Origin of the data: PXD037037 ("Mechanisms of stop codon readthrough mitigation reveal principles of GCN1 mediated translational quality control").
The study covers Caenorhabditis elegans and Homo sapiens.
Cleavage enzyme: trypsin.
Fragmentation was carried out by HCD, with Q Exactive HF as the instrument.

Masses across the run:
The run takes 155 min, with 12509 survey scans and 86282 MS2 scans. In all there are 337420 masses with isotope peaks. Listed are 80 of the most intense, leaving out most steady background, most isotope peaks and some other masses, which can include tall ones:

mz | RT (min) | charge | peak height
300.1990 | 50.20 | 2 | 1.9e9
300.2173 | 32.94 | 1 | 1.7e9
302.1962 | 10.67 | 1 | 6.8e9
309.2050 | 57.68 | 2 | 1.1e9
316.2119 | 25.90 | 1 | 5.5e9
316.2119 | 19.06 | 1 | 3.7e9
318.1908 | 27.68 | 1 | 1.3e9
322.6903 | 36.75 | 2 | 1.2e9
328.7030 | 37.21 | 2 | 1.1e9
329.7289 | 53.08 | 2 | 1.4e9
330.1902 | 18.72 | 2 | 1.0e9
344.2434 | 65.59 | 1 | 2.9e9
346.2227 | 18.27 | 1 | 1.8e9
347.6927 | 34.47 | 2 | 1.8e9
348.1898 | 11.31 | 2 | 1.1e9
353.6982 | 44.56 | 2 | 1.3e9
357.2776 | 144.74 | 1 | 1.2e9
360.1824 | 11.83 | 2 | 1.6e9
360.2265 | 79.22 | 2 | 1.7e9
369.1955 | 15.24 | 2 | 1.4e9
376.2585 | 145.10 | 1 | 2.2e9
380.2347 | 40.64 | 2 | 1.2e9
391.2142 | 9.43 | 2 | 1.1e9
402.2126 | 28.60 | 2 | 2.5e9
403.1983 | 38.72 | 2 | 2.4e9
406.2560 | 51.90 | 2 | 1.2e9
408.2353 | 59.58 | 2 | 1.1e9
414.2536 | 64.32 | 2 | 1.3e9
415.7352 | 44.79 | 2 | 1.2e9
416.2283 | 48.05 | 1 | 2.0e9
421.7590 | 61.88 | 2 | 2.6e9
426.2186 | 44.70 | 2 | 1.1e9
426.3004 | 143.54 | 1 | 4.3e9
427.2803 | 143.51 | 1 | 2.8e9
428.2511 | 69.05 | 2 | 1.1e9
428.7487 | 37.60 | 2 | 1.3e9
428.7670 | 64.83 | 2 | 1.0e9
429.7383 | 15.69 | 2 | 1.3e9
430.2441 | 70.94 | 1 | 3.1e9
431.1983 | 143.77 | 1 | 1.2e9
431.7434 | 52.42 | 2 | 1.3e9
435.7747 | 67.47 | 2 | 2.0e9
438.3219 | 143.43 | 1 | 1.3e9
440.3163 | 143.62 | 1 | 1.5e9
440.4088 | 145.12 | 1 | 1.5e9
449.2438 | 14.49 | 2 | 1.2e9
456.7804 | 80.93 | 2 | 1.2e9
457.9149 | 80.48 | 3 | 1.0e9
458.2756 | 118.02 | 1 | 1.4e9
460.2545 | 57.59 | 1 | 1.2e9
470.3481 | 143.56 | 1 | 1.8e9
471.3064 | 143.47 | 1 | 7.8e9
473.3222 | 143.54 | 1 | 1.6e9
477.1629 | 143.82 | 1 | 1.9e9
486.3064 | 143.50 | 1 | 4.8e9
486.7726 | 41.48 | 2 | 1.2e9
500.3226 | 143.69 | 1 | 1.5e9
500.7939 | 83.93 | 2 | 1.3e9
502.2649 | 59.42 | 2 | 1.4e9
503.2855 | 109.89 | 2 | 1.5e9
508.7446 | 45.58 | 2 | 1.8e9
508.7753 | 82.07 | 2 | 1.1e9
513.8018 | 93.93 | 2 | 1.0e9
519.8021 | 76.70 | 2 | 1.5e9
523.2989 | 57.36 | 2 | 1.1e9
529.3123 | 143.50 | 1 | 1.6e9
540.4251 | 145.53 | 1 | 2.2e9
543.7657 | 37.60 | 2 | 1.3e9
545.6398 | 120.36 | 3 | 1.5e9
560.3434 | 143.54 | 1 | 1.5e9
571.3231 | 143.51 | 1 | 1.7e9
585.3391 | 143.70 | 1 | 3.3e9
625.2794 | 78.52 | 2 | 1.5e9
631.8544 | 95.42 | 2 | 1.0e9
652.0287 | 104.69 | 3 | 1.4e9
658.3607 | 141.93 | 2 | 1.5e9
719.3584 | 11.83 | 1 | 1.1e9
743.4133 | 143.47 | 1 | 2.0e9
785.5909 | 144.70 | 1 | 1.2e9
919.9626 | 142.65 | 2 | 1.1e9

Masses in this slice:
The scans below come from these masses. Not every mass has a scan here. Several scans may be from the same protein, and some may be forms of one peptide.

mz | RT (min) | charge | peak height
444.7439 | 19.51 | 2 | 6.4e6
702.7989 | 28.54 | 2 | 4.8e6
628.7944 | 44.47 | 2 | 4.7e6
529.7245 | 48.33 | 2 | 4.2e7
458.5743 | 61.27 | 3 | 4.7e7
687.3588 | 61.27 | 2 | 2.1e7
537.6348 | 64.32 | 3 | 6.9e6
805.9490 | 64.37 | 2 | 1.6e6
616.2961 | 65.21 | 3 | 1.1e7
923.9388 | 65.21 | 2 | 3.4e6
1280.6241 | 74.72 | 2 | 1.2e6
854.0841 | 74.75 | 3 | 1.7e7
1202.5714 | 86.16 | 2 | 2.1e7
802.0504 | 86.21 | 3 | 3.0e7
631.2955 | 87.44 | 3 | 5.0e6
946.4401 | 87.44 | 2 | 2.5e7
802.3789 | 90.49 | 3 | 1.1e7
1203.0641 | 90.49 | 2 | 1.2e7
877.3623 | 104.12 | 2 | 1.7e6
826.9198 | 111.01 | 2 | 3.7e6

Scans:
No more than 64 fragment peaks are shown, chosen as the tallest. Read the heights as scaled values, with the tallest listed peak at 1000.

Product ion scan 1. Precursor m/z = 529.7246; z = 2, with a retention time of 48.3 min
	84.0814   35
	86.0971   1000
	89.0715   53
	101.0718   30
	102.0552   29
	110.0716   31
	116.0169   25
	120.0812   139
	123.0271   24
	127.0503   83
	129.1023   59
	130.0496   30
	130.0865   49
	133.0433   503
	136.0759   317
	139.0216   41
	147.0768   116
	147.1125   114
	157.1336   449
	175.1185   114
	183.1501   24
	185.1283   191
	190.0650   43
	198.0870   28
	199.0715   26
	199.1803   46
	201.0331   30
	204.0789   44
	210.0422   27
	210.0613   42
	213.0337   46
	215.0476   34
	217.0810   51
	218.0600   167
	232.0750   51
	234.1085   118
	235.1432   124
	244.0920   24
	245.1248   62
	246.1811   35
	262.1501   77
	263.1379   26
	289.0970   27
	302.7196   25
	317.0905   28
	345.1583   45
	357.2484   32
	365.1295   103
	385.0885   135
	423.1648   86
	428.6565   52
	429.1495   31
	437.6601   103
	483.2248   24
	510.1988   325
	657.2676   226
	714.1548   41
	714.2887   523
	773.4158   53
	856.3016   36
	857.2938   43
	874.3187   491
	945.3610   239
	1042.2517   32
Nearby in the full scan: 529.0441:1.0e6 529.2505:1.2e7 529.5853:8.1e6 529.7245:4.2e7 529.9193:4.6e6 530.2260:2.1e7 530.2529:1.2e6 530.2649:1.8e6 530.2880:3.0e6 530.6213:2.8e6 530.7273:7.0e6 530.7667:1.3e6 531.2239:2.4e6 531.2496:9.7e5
Ion assignments: no ion series assigned
Sequence: unknown

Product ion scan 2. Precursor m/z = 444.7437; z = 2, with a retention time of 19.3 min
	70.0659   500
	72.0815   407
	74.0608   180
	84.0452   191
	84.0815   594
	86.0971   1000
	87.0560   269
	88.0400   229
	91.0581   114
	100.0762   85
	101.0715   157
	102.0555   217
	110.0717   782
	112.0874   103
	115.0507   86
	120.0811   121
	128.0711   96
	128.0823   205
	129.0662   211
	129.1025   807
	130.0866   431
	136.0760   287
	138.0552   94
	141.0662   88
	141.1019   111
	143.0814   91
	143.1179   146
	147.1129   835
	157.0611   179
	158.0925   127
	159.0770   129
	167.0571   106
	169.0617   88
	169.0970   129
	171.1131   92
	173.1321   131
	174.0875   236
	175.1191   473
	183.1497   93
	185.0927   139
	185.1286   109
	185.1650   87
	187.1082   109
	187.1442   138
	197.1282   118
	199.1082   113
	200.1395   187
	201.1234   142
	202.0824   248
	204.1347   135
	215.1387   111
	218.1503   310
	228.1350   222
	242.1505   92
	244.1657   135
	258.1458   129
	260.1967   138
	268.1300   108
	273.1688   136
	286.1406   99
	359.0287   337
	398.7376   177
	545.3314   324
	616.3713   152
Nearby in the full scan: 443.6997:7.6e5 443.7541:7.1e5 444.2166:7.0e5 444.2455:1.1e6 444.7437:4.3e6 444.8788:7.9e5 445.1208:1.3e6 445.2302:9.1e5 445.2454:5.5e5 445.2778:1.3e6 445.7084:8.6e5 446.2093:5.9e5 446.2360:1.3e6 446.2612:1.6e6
Ion assignments:
147.1129 → y1 +K
260.1967 → y2 +L
545.3314 → y5 +PST
273.1688 → y5(2+)
616.3713 → y6 +A
202.0824 → b2 +NS
129.1025 → y1-18
130.0866 → y1-17
87.0560 → a1
174.0875 → a2
268.1300 → int PST-18
286.1406 → int PST
70.0659 → immonium P
74.0608 → immonium T
84.0815 → immonium K-17
86.0971 → immonium L/I
Sequence: NSAAPSTLK, probability 98%

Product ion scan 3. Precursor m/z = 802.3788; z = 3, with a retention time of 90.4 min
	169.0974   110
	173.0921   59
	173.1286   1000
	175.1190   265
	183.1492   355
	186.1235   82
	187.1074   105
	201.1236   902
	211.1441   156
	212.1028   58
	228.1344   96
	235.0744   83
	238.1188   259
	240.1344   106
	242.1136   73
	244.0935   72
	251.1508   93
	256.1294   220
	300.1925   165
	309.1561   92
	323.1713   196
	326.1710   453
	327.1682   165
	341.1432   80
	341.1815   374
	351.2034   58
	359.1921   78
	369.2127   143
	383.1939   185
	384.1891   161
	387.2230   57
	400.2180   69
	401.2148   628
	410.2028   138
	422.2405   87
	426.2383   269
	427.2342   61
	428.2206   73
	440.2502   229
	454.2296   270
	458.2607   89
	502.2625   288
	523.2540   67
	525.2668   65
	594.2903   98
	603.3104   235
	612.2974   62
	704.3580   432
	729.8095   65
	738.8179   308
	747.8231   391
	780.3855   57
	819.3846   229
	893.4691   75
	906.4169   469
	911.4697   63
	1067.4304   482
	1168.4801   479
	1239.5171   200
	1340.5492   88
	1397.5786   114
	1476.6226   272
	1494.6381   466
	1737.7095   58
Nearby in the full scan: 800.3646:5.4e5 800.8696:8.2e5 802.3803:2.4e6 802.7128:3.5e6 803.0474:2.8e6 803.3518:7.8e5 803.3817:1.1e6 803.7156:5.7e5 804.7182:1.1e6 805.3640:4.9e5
Ion assignments: no ion series assigned
Sequence: unassigned

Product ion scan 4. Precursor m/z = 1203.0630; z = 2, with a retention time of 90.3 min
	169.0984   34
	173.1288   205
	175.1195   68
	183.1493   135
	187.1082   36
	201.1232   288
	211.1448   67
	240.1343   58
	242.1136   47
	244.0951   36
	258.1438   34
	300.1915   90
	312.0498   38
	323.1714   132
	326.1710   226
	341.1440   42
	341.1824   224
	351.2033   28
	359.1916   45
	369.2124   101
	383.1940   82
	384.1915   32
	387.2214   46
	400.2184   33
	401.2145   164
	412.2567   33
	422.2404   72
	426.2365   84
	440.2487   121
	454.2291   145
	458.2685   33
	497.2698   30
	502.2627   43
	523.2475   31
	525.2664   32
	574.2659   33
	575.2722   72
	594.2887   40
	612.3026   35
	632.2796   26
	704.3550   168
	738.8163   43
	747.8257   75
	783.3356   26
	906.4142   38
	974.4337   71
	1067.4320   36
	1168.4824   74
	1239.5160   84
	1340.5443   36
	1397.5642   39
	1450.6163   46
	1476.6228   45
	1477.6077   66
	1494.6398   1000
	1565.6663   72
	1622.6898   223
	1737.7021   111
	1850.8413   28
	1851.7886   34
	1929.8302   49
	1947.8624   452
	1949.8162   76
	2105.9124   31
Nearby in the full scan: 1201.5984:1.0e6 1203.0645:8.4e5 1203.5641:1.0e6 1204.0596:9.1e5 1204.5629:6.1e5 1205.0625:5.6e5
Ion assignments: no ion series assigned
Sequence: no reliable match

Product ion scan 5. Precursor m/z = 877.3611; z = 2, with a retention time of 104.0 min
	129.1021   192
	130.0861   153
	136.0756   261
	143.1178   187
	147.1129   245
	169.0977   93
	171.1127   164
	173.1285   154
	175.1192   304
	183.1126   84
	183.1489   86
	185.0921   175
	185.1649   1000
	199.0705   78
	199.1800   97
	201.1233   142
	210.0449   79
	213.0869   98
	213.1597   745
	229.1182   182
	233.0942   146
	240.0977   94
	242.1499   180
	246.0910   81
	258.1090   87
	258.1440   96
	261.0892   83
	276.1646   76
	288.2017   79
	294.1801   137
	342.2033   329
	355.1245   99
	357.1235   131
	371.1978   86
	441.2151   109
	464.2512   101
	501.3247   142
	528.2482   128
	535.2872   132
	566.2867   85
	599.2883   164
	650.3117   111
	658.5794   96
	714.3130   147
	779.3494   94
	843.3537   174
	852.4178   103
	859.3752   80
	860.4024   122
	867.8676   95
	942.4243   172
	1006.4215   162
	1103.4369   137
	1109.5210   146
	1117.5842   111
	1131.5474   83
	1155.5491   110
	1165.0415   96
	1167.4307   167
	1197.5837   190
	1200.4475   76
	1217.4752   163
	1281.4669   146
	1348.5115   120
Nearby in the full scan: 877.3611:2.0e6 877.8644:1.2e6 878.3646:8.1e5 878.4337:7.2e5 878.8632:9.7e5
Ion assignments:
147.1129 → y1 +K
294.1801 → y2 +F
441.2151 → y3 +M(ox)
528.2482 → y4 +S
599.2883 → y5 +A
714.3130 → y6 +D
843.3537 → y7 +E
1006.4215 → y8 +Y
1281.4669 → y10 +N(deam)C(cam)
213.1597 → b2 +LV
342.2033 → b3 +E
129.1021 → y1-18
130.0861 → y1-17
464.2512 → y4-64
535.2872 → y5-64
650.3117 → y6-64
942.4243 → y8-64
1217.4752 → y10-64
1348.5115 → y11-64
185.1649 → a2
136.0756 → immonium Y
Sequence: LVEMN(deam)C(cam)YEDASM(ox)FK, probability 95%

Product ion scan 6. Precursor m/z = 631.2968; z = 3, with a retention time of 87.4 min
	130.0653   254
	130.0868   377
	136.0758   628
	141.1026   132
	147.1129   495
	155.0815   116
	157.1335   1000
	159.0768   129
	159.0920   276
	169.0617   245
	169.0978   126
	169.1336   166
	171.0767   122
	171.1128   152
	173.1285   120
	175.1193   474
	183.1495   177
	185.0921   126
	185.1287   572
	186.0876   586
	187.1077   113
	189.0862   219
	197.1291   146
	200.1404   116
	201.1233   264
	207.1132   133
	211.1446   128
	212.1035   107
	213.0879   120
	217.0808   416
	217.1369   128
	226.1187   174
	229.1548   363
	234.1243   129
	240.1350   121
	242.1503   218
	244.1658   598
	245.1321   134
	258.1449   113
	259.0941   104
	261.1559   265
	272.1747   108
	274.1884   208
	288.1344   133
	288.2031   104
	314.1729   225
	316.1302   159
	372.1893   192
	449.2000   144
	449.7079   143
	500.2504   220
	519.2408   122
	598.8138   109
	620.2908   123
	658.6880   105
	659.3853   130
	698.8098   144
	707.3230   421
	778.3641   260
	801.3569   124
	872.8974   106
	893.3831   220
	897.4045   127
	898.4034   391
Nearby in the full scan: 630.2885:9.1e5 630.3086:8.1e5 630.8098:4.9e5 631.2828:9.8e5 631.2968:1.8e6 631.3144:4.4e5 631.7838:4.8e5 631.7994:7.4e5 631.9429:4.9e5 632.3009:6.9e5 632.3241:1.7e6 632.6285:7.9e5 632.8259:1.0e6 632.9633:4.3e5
Ion assignments:
147.1129 → y1 +K
261.1559 → y2 +N
519.2408 → y4 +EE
620.2908 → y5 +T
707.3230 → y6 +S
778.3641 → y7 +A
893.3831 → y8 +D
185.1287 → b2 +AI
314.1729 → b3 +E
500.2504 → b4 +W
130.0868 → y1-17
372.1893 → y3-18
157.1335 → a2
240.1350 → int LGS-18
258.1449 → int LGS
159.0920 → immonium W
Sequence: AIEWLGSNQDASTEENK, probability 99%

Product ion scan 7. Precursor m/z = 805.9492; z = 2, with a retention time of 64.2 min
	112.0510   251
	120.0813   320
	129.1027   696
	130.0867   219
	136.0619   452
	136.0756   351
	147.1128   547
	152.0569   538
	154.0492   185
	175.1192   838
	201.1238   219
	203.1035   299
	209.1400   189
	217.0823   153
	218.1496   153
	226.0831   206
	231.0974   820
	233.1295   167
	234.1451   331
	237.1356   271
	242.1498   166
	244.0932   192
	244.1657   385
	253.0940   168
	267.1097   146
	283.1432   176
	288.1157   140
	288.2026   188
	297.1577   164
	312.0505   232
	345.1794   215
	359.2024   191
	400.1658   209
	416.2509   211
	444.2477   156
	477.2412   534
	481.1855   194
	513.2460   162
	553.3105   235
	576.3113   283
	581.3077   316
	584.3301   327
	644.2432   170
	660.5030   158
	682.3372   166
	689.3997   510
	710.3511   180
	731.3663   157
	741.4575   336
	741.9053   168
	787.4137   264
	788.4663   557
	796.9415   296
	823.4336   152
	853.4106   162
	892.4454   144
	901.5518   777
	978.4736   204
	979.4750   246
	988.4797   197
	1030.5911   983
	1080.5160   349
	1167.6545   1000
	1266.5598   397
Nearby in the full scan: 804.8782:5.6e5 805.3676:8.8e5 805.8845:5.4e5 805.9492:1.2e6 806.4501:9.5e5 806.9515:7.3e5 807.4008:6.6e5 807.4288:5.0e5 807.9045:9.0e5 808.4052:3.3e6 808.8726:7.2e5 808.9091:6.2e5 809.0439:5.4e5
Ion assignments:
175.1192 → y1 +R
477.2412 → y5
576.3113 → y6 +V
689.3997 → y7 +L
788.4663 → y8 +V
901.5518 → y9 +I
1030.5911 → y10 +E
1167.6545 → y11 +H
584.3301 → y11(2+)
741.9053 → y14(2+) +TDV
345.1794 → b3 +KTD
444.2477 → b4 +V
581.3077 → b5 +H
710.3511 → b6 +E
823.4336 → b7 +I
416.2509 → a4
553.3105 → a5
796.9415 → precursor-18(2+)
Sequence: KTDVHEIVLVGGSTR, probability 99%

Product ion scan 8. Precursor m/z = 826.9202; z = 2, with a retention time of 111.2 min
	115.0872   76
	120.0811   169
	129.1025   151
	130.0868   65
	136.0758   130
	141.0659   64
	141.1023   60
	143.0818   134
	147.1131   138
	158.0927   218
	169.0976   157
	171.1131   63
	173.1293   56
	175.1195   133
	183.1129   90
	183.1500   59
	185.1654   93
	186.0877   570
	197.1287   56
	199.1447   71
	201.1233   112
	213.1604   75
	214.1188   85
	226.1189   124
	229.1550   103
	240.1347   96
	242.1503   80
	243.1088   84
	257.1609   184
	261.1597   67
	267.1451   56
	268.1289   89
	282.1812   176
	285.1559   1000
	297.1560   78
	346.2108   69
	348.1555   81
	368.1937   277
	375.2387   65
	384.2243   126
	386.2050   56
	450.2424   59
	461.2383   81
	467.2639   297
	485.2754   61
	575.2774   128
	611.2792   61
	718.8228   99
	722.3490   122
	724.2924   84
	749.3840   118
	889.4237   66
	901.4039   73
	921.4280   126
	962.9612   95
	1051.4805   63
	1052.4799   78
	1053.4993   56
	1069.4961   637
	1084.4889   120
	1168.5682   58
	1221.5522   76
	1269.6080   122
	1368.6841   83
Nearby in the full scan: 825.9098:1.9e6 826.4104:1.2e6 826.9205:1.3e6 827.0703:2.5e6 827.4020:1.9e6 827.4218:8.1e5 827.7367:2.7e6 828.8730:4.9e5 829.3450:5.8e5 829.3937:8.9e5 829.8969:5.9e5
Ion assignments:
147.1131 → y1 +K
346.2108 → y3 +AQ
461.2383 → y4 +D
575.2774 → y5 +N
722.3490 → y6 +F
1069.4961 → y9 +P(ox)AY
1168.5682 → y10 +V
1269.6080 → y11 +T
1368.6841 → y12 +V
186.0877 → b2 +NA
285.1559 → b3 +V
384.2243 → b4 +V
485.2754 → b5 +T
129.1025 → y1-18
130.0868 → y1-17
1051.4805 → y9-18
1052.4799 → y9-17
267.1451 → b3-18
268.1289 → b3-17
467.2639 → b5-18
158.0927 → a2
257.1609 → a3
171.1131 → int AV
173.1293 → int VT-28
183.1129 → int VT-18
199.1447 → int VV
201.1233 → int VT
348.1555 → int P(ox)AY
724.2924 → int P(ox)AYFND
120.0811 → immonium F
136.0758 → immonium Y
Sequence: NAVVTVP(ox)AYFNDAQK, probability 55%; another sequence or form, probability 45%

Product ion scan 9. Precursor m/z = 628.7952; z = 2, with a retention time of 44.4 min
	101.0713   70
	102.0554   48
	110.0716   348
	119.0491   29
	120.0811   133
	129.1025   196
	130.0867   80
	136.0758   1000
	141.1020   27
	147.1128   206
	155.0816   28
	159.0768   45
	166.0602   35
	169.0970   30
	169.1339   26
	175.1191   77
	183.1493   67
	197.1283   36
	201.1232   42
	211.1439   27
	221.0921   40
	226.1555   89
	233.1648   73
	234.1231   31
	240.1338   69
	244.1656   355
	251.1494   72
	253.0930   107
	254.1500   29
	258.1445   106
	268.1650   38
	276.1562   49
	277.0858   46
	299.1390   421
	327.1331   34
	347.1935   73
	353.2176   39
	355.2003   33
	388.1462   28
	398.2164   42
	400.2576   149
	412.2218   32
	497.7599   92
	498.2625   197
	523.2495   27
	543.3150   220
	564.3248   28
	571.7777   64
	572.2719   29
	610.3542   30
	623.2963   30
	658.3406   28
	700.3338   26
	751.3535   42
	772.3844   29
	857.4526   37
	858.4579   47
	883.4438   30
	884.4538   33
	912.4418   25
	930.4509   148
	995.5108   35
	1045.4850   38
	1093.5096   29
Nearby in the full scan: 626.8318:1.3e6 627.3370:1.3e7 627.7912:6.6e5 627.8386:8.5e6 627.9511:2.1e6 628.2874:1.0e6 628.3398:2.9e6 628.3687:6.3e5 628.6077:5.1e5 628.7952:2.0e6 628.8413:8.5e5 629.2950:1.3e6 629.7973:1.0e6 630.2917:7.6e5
Ion assignments:
147.1128 → y1 +K
276.1562 → y2 +E
347.1935 → y3 +A
543.3150 → y5 +PV
658.3406 → y6 +D
772.3844 → y7 +N
930.4509 → y9 +GT
1093.5096 → y10 +Y
327.1331 → b2 +YY
129.1025 → y1-18
130.0867 → y1-17
258.1445 → y2-18
912.4418 → y9-18
299.1390 → a2
159.0768 → int GT
169.1339 → int PV-28
197.1283 → int PV
221.0921 → int YG
268.1650 → int PVA
388.1462 → int GTND
102.0554 → immonium E
136.0758 → immonium Y
Sequence: YYGTNDPVAEK, probability 99%

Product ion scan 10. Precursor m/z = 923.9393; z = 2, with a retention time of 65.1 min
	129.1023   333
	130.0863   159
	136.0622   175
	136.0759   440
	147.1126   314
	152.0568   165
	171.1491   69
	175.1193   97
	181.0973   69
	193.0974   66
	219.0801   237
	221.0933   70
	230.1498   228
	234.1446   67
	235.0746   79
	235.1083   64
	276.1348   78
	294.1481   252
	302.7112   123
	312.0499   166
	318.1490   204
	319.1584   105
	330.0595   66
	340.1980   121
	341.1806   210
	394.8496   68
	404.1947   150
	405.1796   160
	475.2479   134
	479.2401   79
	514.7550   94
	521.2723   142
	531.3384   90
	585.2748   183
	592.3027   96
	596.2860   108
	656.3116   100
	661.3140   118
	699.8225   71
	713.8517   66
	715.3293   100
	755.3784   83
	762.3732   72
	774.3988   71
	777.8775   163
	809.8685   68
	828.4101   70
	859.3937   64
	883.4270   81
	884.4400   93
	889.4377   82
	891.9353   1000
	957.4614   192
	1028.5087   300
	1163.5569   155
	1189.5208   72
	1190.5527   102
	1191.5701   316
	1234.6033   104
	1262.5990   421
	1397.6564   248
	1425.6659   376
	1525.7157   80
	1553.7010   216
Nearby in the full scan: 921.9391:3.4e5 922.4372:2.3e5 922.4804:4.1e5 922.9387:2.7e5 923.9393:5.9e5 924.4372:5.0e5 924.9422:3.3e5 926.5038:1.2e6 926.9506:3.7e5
Ion assignments:
147.1126 → y1 +K
294.1481 → y2 +M(ox)
585.2748 → y4 +YQ
656.3116 → y5 +A
809.8685 → y13(2+)
715.3293 → b6
828.4101 → b7 +L
957.4614 → b8 +E
479.2401 → b8(2+)
1028.5087 → b9 +A
514.7550 → b9(2+)
1191.5701 → b10 +Y
596.2860 → b10(2+)
1262.5990 → b11 +A
1425.6659 → b12 +Y
1553.7010 → b13 +Q
129.1023 → y1-18
130.0863 → y1-17
230.1498 → y2-64
404.1947 → y3-18
405.1796 → y3-17
521.2723 → y4-64
777.8775 → y13-64(2+)
1234.6033 → a11
891.9353 → precursor-64(2+)
136.0759 → immonium Y
Sequence: VESRNELEAYAYQM(ox)K, probability 99%

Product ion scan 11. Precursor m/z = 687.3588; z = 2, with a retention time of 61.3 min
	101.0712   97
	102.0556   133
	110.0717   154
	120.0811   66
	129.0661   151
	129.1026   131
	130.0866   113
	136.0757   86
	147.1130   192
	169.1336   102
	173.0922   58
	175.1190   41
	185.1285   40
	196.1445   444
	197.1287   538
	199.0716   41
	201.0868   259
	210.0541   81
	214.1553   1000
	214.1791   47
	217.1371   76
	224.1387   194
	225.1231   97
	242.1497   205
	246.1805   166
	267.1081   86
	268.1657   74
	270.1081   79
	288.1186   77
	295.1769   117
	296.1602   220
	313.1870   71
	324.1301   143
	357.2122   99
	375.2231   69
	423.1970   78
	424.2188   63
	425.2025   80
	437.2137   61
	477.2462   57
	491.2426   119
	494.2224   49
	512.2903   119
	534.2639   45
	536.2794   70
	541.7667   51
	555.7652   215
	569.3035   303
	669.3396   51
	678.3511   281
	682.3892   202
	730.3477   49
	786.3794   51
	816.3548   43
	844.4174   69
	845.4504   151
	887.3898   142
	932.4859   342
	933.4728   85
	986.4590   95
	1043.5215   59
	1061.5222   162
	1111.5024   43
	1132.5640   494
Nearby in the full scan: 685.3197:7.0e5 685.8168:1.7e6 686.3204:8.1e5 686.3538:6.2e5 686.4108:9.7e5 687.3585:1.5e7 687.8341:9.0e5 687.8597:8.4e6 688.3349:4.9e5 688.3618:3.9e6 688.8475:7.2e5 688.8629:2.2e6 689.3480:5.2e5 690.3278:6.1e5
Ion assignments:
147.1130 → y1 +K
246.1805 → y2 +V
375.2231 → y3 +E
569.3035 → y5 +GH
682.3892 → y6 +L
845.4504 → y7 +Y
932.4859 → y8 +S
1061.5222 → y9 +E
1132.5640 → y10 +A
242.1497 → b2 +QI
313.1870 → b3 +A
129.1026 → y1-18
130.0866 → y1-17
357.2122 → y3-18
1043.5215 → y9-18
224.1387 → b2-18
225.1231 → b2-17
295.1769 → b3-18
296.1602 → b3-17
424.2188 → b4-18
425.2025 → b4-17
844.4174 → b8-18
491.2426 → b9-18(2+)
1111.5024 → b10-17
555.7652 → b10-18(2+)
101.0712 → a1
214.1553 → a2
678.3511 → precursor-18(2+)
173.0922 → int AE-28
185.1285 → int IA
201.0868 → int AE
267.1081 → int HE
270.1081 → int AES-18
288.1186 → int AES
324.1301 → int GHE
423.1970 → int GHEV
437.2137 → int LGHE
102.0556 → immonium E
110.0717 → immonium H
136.0757 → immonium Y
Sequence: QIAESYLGHEVK, probability 99%

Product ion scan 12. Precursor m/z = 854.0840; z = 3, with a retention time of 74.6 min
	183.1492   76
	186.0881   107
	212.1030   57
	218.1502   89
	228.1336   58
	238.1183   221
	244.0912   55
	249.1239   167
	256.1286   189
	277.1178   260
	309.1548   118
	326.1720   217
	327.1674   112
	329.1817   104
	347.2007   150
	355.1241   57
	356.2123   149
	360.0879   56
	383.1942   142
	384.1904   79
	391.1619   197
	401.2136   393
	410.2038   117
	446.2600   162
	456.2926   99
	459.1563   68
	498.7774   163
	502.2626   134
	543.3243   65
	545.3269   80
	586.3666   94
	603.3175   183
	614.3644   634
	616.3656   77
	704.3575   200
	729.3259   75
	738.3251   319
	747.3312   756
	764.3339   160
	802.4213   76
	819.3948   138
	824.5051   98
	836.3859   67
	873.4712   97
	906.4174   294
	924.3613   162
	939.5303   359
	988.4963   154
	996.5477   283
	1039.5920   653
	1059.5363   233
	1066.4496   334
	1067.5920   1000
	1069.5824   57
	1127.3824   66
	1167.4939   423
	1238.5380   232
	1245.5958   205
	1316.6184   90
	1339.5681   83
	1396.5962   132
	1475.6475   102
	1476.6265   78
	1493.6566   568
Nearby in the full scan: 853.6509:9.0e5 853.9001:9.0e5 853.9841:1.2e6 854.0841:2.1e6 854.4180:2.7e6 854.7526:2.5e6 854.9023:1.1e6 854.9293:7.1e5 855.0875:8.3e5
Ion assignments:
401.2136 → y3 +PER
502.2626 → y4 +T
603.3175 → y5 +T
704.3575 → y6 +T
819.3948 → y7 +D
906.4174 → y8 +S
1066.4496 → y9 +C(cam)
1167.4939 → y10 +T
1238.5380 → y11 +A
1339.5681 → y12 +T
1396.5962 → y13 +G
1493.6566 → y14 +P
747.3312 → y14(2+)
456.2926 → b4
543.3243 → b5 +S
614.3644 → b6 +A
356.2123 → b7(2+) +P
824.5051 → b8 +I
939.5303 → b9 +D
996.5477 → b10 +G
498.7774 → b10(2+)
1067.5920 → b11 +A
384.1904 → y3-17
1475.6475 → y14-18
1476.6265 → y14-17
738.3251 → y14-18(2+)
347.2007 → b7-18(2+)
586.3666 → a6
1039.5920 → a11
238.1183 → int SAP-18
244.0912 → int DGA
256.1286 → int SAP
326.1720 → int PID
327.1674 → int APGT
383.1942 → int PIDG
Sequence: RTVVSAPIDGAPGTATC(cam)SDTTTPER, probability 99%

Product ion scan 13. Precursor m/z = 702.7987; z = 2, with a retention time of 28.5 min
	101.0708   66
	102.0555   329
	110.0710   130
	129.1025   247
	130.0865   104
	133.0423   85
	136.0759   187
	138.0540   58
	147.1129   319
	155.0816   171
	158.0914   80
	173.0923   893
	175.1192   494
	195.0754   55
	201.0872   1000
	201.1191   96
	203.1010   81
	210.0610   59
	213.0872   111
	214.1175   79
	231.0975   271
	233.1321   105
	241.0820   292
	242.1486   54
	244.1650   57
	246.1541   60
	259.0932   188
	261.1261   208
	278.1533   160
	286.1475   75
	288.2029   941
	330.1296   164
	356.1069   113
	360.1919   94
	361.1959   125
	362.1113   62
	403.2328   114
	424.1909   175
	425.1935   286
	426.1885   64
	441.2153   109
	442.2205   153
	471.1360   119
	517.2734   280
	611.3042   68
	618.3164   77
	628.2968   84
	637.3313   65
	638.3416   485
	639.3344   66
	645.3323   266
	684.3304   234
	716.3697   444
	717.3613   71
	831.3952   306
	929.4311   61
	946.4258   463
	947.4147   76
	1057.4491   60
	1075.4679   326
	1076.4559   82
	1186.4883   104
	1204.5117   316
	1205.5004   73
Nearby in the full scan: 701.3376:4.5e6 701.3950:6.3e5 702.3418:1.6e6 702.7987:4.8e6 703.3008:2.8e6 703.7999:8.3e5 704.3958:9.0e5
Ion assignments:
175.1192 → y1 +R
288.2029 → y2 +I
403.2328 → y3 +D
517.2734 → y4 +N
645.3323 → y5 +Q
716.3697 → y6 +A
831.3952 → y7 +D
946.4258 → y8 +D
1075.4679 → y9 +E
1204.5117 → y10 +E
201.0872 → b2 +AE
330.1296 → b3 +E
158.0914 → y1-17
1057.4491 → y9-18
1186.4883 → y10-18
173.0923 → a2
231.0975 → int EE-28
241.0820 → int EE-18
259.0932 → int EE
101.0708 → immonium Q
102.0555 → immonium E
Sequence: AEEEDDAQNDIR, probability 99%

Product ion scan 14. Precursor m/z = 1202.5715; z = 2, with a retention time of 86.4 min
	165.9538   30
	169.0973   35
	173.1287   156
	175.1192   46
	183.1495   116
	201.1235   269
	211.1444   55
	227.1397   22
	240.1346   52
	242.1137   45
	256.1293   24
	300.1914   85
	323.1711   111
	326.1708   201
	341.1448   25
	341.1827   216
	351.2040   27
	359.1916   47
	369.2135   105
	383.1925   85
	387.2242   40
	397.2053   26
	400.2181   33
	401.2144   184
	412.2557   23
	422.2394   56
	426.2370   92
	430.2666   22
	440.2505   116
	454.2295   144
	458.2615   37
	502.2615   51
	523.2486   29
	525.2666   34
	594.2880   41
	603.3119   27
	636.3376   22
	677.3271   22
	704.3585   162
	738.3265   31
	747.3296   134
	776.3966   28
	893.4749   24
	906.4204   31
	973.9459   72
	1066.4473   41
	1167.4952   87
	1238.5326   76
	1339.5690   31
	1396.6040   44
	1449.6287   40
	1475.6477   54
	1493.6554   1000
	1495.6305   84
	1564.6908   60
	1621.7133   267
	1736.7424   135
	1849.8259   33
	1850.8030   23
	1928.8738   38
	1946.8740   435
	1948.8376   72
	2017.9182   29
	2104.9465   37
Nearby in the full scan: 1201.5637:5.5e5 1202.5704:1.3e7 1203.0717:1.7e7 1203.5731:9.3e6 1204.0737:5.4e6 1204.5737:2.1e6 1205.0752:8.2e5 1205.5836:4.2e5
Relative to scan 12, this peptide measures about 156.10 Da lighter. The peaks in common include that scan's y8, y9, y10, y11, y12, y13, y14 and y14(2+). Moved by the same mass: that scan's b4 to 300.1914 (b3 here), b5 to 387.2242 (b4 here), b6 to 458.2615 (b5 here).
Ion assignments:
175.1192 → y1 +R
401.2144 → y3 +PE
502.2615 → y4 +T
603.3119 → y5 +T
704.3585 → y6 +T
906.4204 → y8 +SD
1066.4473 → y9 +C(cam)
1167.4952 → y10 +T
1238.5326 → y11 +A
1339.5690 → y12 +T
1396.6040 → y13 +G
1493.6554 → y14 +P
747.3296 → y14(2+)
1564.6908 → y15 +A
1621.7133 → y16 +G
1736.7424 → y17 +D
1849.8259 → y18 +I
1946.8740 → y19 +P
973.9459 → y19(2+)
2017.9182 → y20 +A
2104.9465 → y21 +S
201.1235 → b2 +TV
300.1914 → b3 +V
387.2242 → b4 +S
458.2615 → b5 +A
1475.6477 → y14-18
738.3265 → y14-18(2+)
1928.8738 → y19-18
369.2135 → b4-18
440.2505 → b5-18
893.4749 → b10-18
173.1287 → a2
430.2666 → a5
169.0973 → int AP
183.1495 → int PI-28
211.1444 → int PI
256.1293 → int SAP
326.1708 → int PID
341.1448 → int DGAP
383.1925 → int PIDG
397.2053 → int APID
454.2295 → int PIDGA
Sequence: TVVSAPIDGAPGTATC(cam)SDTTTPER, probability 99%

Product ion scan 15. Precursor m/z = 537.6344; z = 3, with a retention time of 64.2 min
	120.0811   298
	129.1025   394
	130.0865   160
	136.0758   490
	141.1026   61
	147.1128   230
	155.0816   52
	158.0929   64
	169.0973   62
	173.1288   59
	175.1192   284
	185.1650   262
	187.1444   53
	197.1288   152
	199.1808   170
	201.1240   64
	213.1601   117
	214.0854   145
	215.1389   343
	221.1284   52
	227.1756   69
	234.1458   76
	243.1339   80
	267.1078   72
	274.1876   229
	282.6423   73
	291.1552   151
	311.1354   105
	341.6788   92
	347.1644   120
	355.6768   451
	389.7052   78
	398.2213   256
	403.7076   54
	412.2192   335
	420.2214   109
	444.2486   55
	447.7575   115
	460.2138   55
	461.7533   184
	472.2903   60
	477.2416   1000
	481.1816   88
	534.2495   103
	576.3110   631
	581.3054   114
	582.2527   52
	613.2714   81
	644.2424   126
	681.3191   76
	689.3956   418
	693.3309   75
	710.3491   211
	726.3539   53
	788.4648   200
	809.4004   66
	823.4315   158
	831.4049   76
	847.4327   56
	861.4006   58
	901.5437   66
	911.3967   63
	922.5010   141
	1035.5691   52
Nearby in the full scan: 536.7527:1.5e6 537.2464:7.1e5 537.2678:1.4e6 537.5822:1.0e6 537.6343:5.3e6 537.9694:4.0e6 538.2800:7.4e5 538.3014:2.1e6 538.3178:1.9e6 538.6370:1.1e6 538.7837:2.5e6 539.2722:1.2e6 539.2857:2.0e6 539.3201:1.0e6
The same neutral mass as scan 7, at another charge and at about the same time. Recurring here: scan 7's b6, b7, y1, y5, y6, y7, y8 and y9.
Ion assignments:
175.1192 → y1 +R
420.2214 → y4 +GST
477.2416 → y5 +G
576.3110 → y6 +V
689.3956 → y7 +L
788.4648 → y8 +V
901.5437 → y9 +I
444.2486 → b4
581.3054 → b5 +H
291.1552 → b5(2+)
710.3491 → b6 +E
355.6768 → b6(2+)
823.4315 → b7 +I
412.2192 → b7(2+)
922.5010 → b8 +V
461.7533 → b8(2+)
158.0929 → y1-17
460.2138 → y5-17
282.6423 → b5-17(2+)
347.1644 → b6-17(2+)
403.7076 → b7-17(2+)
185.1650 → int IV-28
213.1601 → int IV
215.1389 → int EI-28
243.1339 → int EI
267.1078 → int HE
Sequence: KTDVHEIVLVGGSTR, probability 99%

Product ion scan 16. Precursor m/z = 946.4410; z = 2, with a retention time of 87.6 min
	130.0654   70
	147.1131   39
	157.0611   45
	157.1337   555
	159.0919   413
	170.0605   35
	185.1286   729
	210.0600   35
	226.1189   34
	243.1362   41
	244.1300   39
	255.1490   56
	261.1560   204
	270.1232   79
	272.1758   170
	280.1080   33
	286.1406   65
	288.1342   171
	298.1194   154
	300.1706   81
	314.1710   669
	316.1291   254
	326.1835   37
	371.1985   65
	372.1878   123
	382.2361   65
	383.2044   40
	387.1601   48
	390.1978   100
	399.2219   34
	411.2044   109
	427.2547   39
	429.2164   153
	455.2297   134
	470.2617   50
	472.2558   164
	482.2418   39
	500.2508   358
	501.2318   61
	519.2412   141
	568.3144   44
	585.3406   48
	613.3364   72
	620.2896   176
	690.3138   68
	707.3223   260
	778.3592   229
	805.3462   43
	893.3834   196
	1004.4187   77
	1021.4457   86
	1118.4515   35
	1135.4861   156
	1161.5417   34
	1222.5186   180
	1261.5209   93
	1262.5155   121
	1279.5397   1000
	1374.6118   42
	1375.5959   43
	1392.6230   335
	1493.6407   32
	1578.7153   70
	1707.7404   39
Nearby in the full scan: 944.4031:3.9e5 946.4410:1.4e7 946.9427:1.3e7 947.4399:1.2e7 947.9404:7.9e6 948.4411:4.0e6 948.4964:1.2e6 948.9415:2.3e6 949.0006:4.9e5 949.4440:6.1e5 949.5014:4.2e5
Same neutral mass as scan 6, in a different charge state and at about the same time. Recurring here: that scan's b4, y1, y2, y4, y5, y6, y7 and y8.
Ion assignments:
147.1131 → y1 +K
261.1560 → y2 +N
390.1978 → y3 +E
519.2412 → y4 +E
620.2896 → y5 +T
707.3223 → y6 +S
778.3592 → y7 +A
893.3834 → y8 +D
1021.4457 → y9 +Q
1135.4861 → y10 +N
1222.5186 → y11 +S
1279.5397 → y12 +G
1392.6230 → y13 +L
1578.7153 → y14 +W
1707.7404 → y15 +E
185.1286 → b2 +AI
314.1710 → b3 +E
500.2508 → b4 +W
613.3364 → b5 +L
244.1300 → y2-17
372.1878 → y3-18
501.2318 → y4-18
1004.4187 → y9-17
1118.4515 → y10-17
1261.5209 → y12-18
1262.5155 → y12-17
1374.6118 → y13-18
1375.5959 → y13-17
482.2418 → b4-18
157.1337 → a2
472.2558 → a4
585.3406 → a5
243.1362 → int IE
272.1758 → int WL-28
288.1342 → int EW-28
298.1194 → int EW-18
300.1706 → int WL
316.1291 → int EW
387.1601 → int GSNQ
411.2044 → int IEW-18
429.2164 → int IEW
159.0919 → immonium W
Sequence: AIEWLGSNQDASTEENK, probability 99%

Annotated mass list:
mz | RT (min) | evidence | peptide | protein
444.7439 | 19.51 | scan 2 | NSAAPSTLK | ZK512.2
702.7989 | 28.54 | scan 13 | AEEEDDAQNDIR | ZK512.2
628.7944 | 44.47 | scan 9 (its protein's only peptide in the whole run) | YYGTNDPVAEK | rbm-22 (rests on one peptide)
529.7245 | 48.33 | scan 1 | unassigned | -
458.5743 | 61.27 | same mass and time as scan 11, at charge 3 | QIAESYLGHEVK | hsp-4
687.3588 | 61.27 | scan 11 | QIAESYLGHEVK | hsp-4
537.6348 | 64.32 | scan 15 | KTDVHEIVLVGGSTR | hsp-4
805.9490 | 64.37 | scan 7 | KTDVHEIVLVGGSTR | hsp-4
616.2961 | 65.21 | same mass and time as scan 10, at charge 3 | VESRNELEAYAYQM(ox)K | hsp-4
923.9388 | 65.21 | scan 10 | VESRNELEAYAYQM(ox)K | hsp-4
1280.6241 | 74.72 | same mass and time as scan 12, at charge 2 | RTVVSAPIDGAPGTATC(cam)SDTTTPER | Secreted protein (Q23258)
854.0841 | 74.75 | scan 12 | RTVVSAPIDGAPGTATC(cam)SDTTTPER | Secreted protein (Q23258)
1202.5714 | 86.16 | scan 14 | TVVSAPIDGAPGTATC(cam)SDTTTPER | Secreted protein (Q23258)
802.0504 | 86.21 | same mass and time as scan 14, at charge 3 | TVVSAPIDGAPGTATC(cam)SDTTTPER | Secreted protein (Q23258)
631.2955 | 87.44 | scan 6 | AIEWLGSNQDASTEENK | hsp-4
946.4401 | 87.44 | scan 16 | AIEWLGSNQDASTEENK | hsp-4
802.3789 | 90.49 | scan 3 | unassigned | -
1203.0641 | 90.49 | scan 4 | unassigned | -
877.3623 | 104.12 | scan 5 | LVEMN(deam)C(cam)YEDASM(ox)FK | tct-1
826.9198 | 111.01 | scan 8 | NAVVTVP(ox)AYFNDAQK (uncertain) | hsp-4, if the peptide is right

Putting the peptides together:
- Scans 2 and 13: 2 peptides of Probable ATP-dependent RNA helicase DDX55 homolog (ZK512.2, P34640). These scans cover residues 225-233 and 548-559 of its 578 residues.
- Scans 6, 7, 10, 11, 15 and 16: 4 peptides of Endoplasmic reticulum chaperone BiP homolog (hsp-4, P20163). These scans cover residues 157-168, 355-369, 561-575 and 603-619 of its 657 residues. Scan 8 may belong here too.
- Scans 12 and 14: 2 peptides of Secreted protein (CELE_ZC373.2, Q23258). These scans cover residues 28-52 of its 104 residues.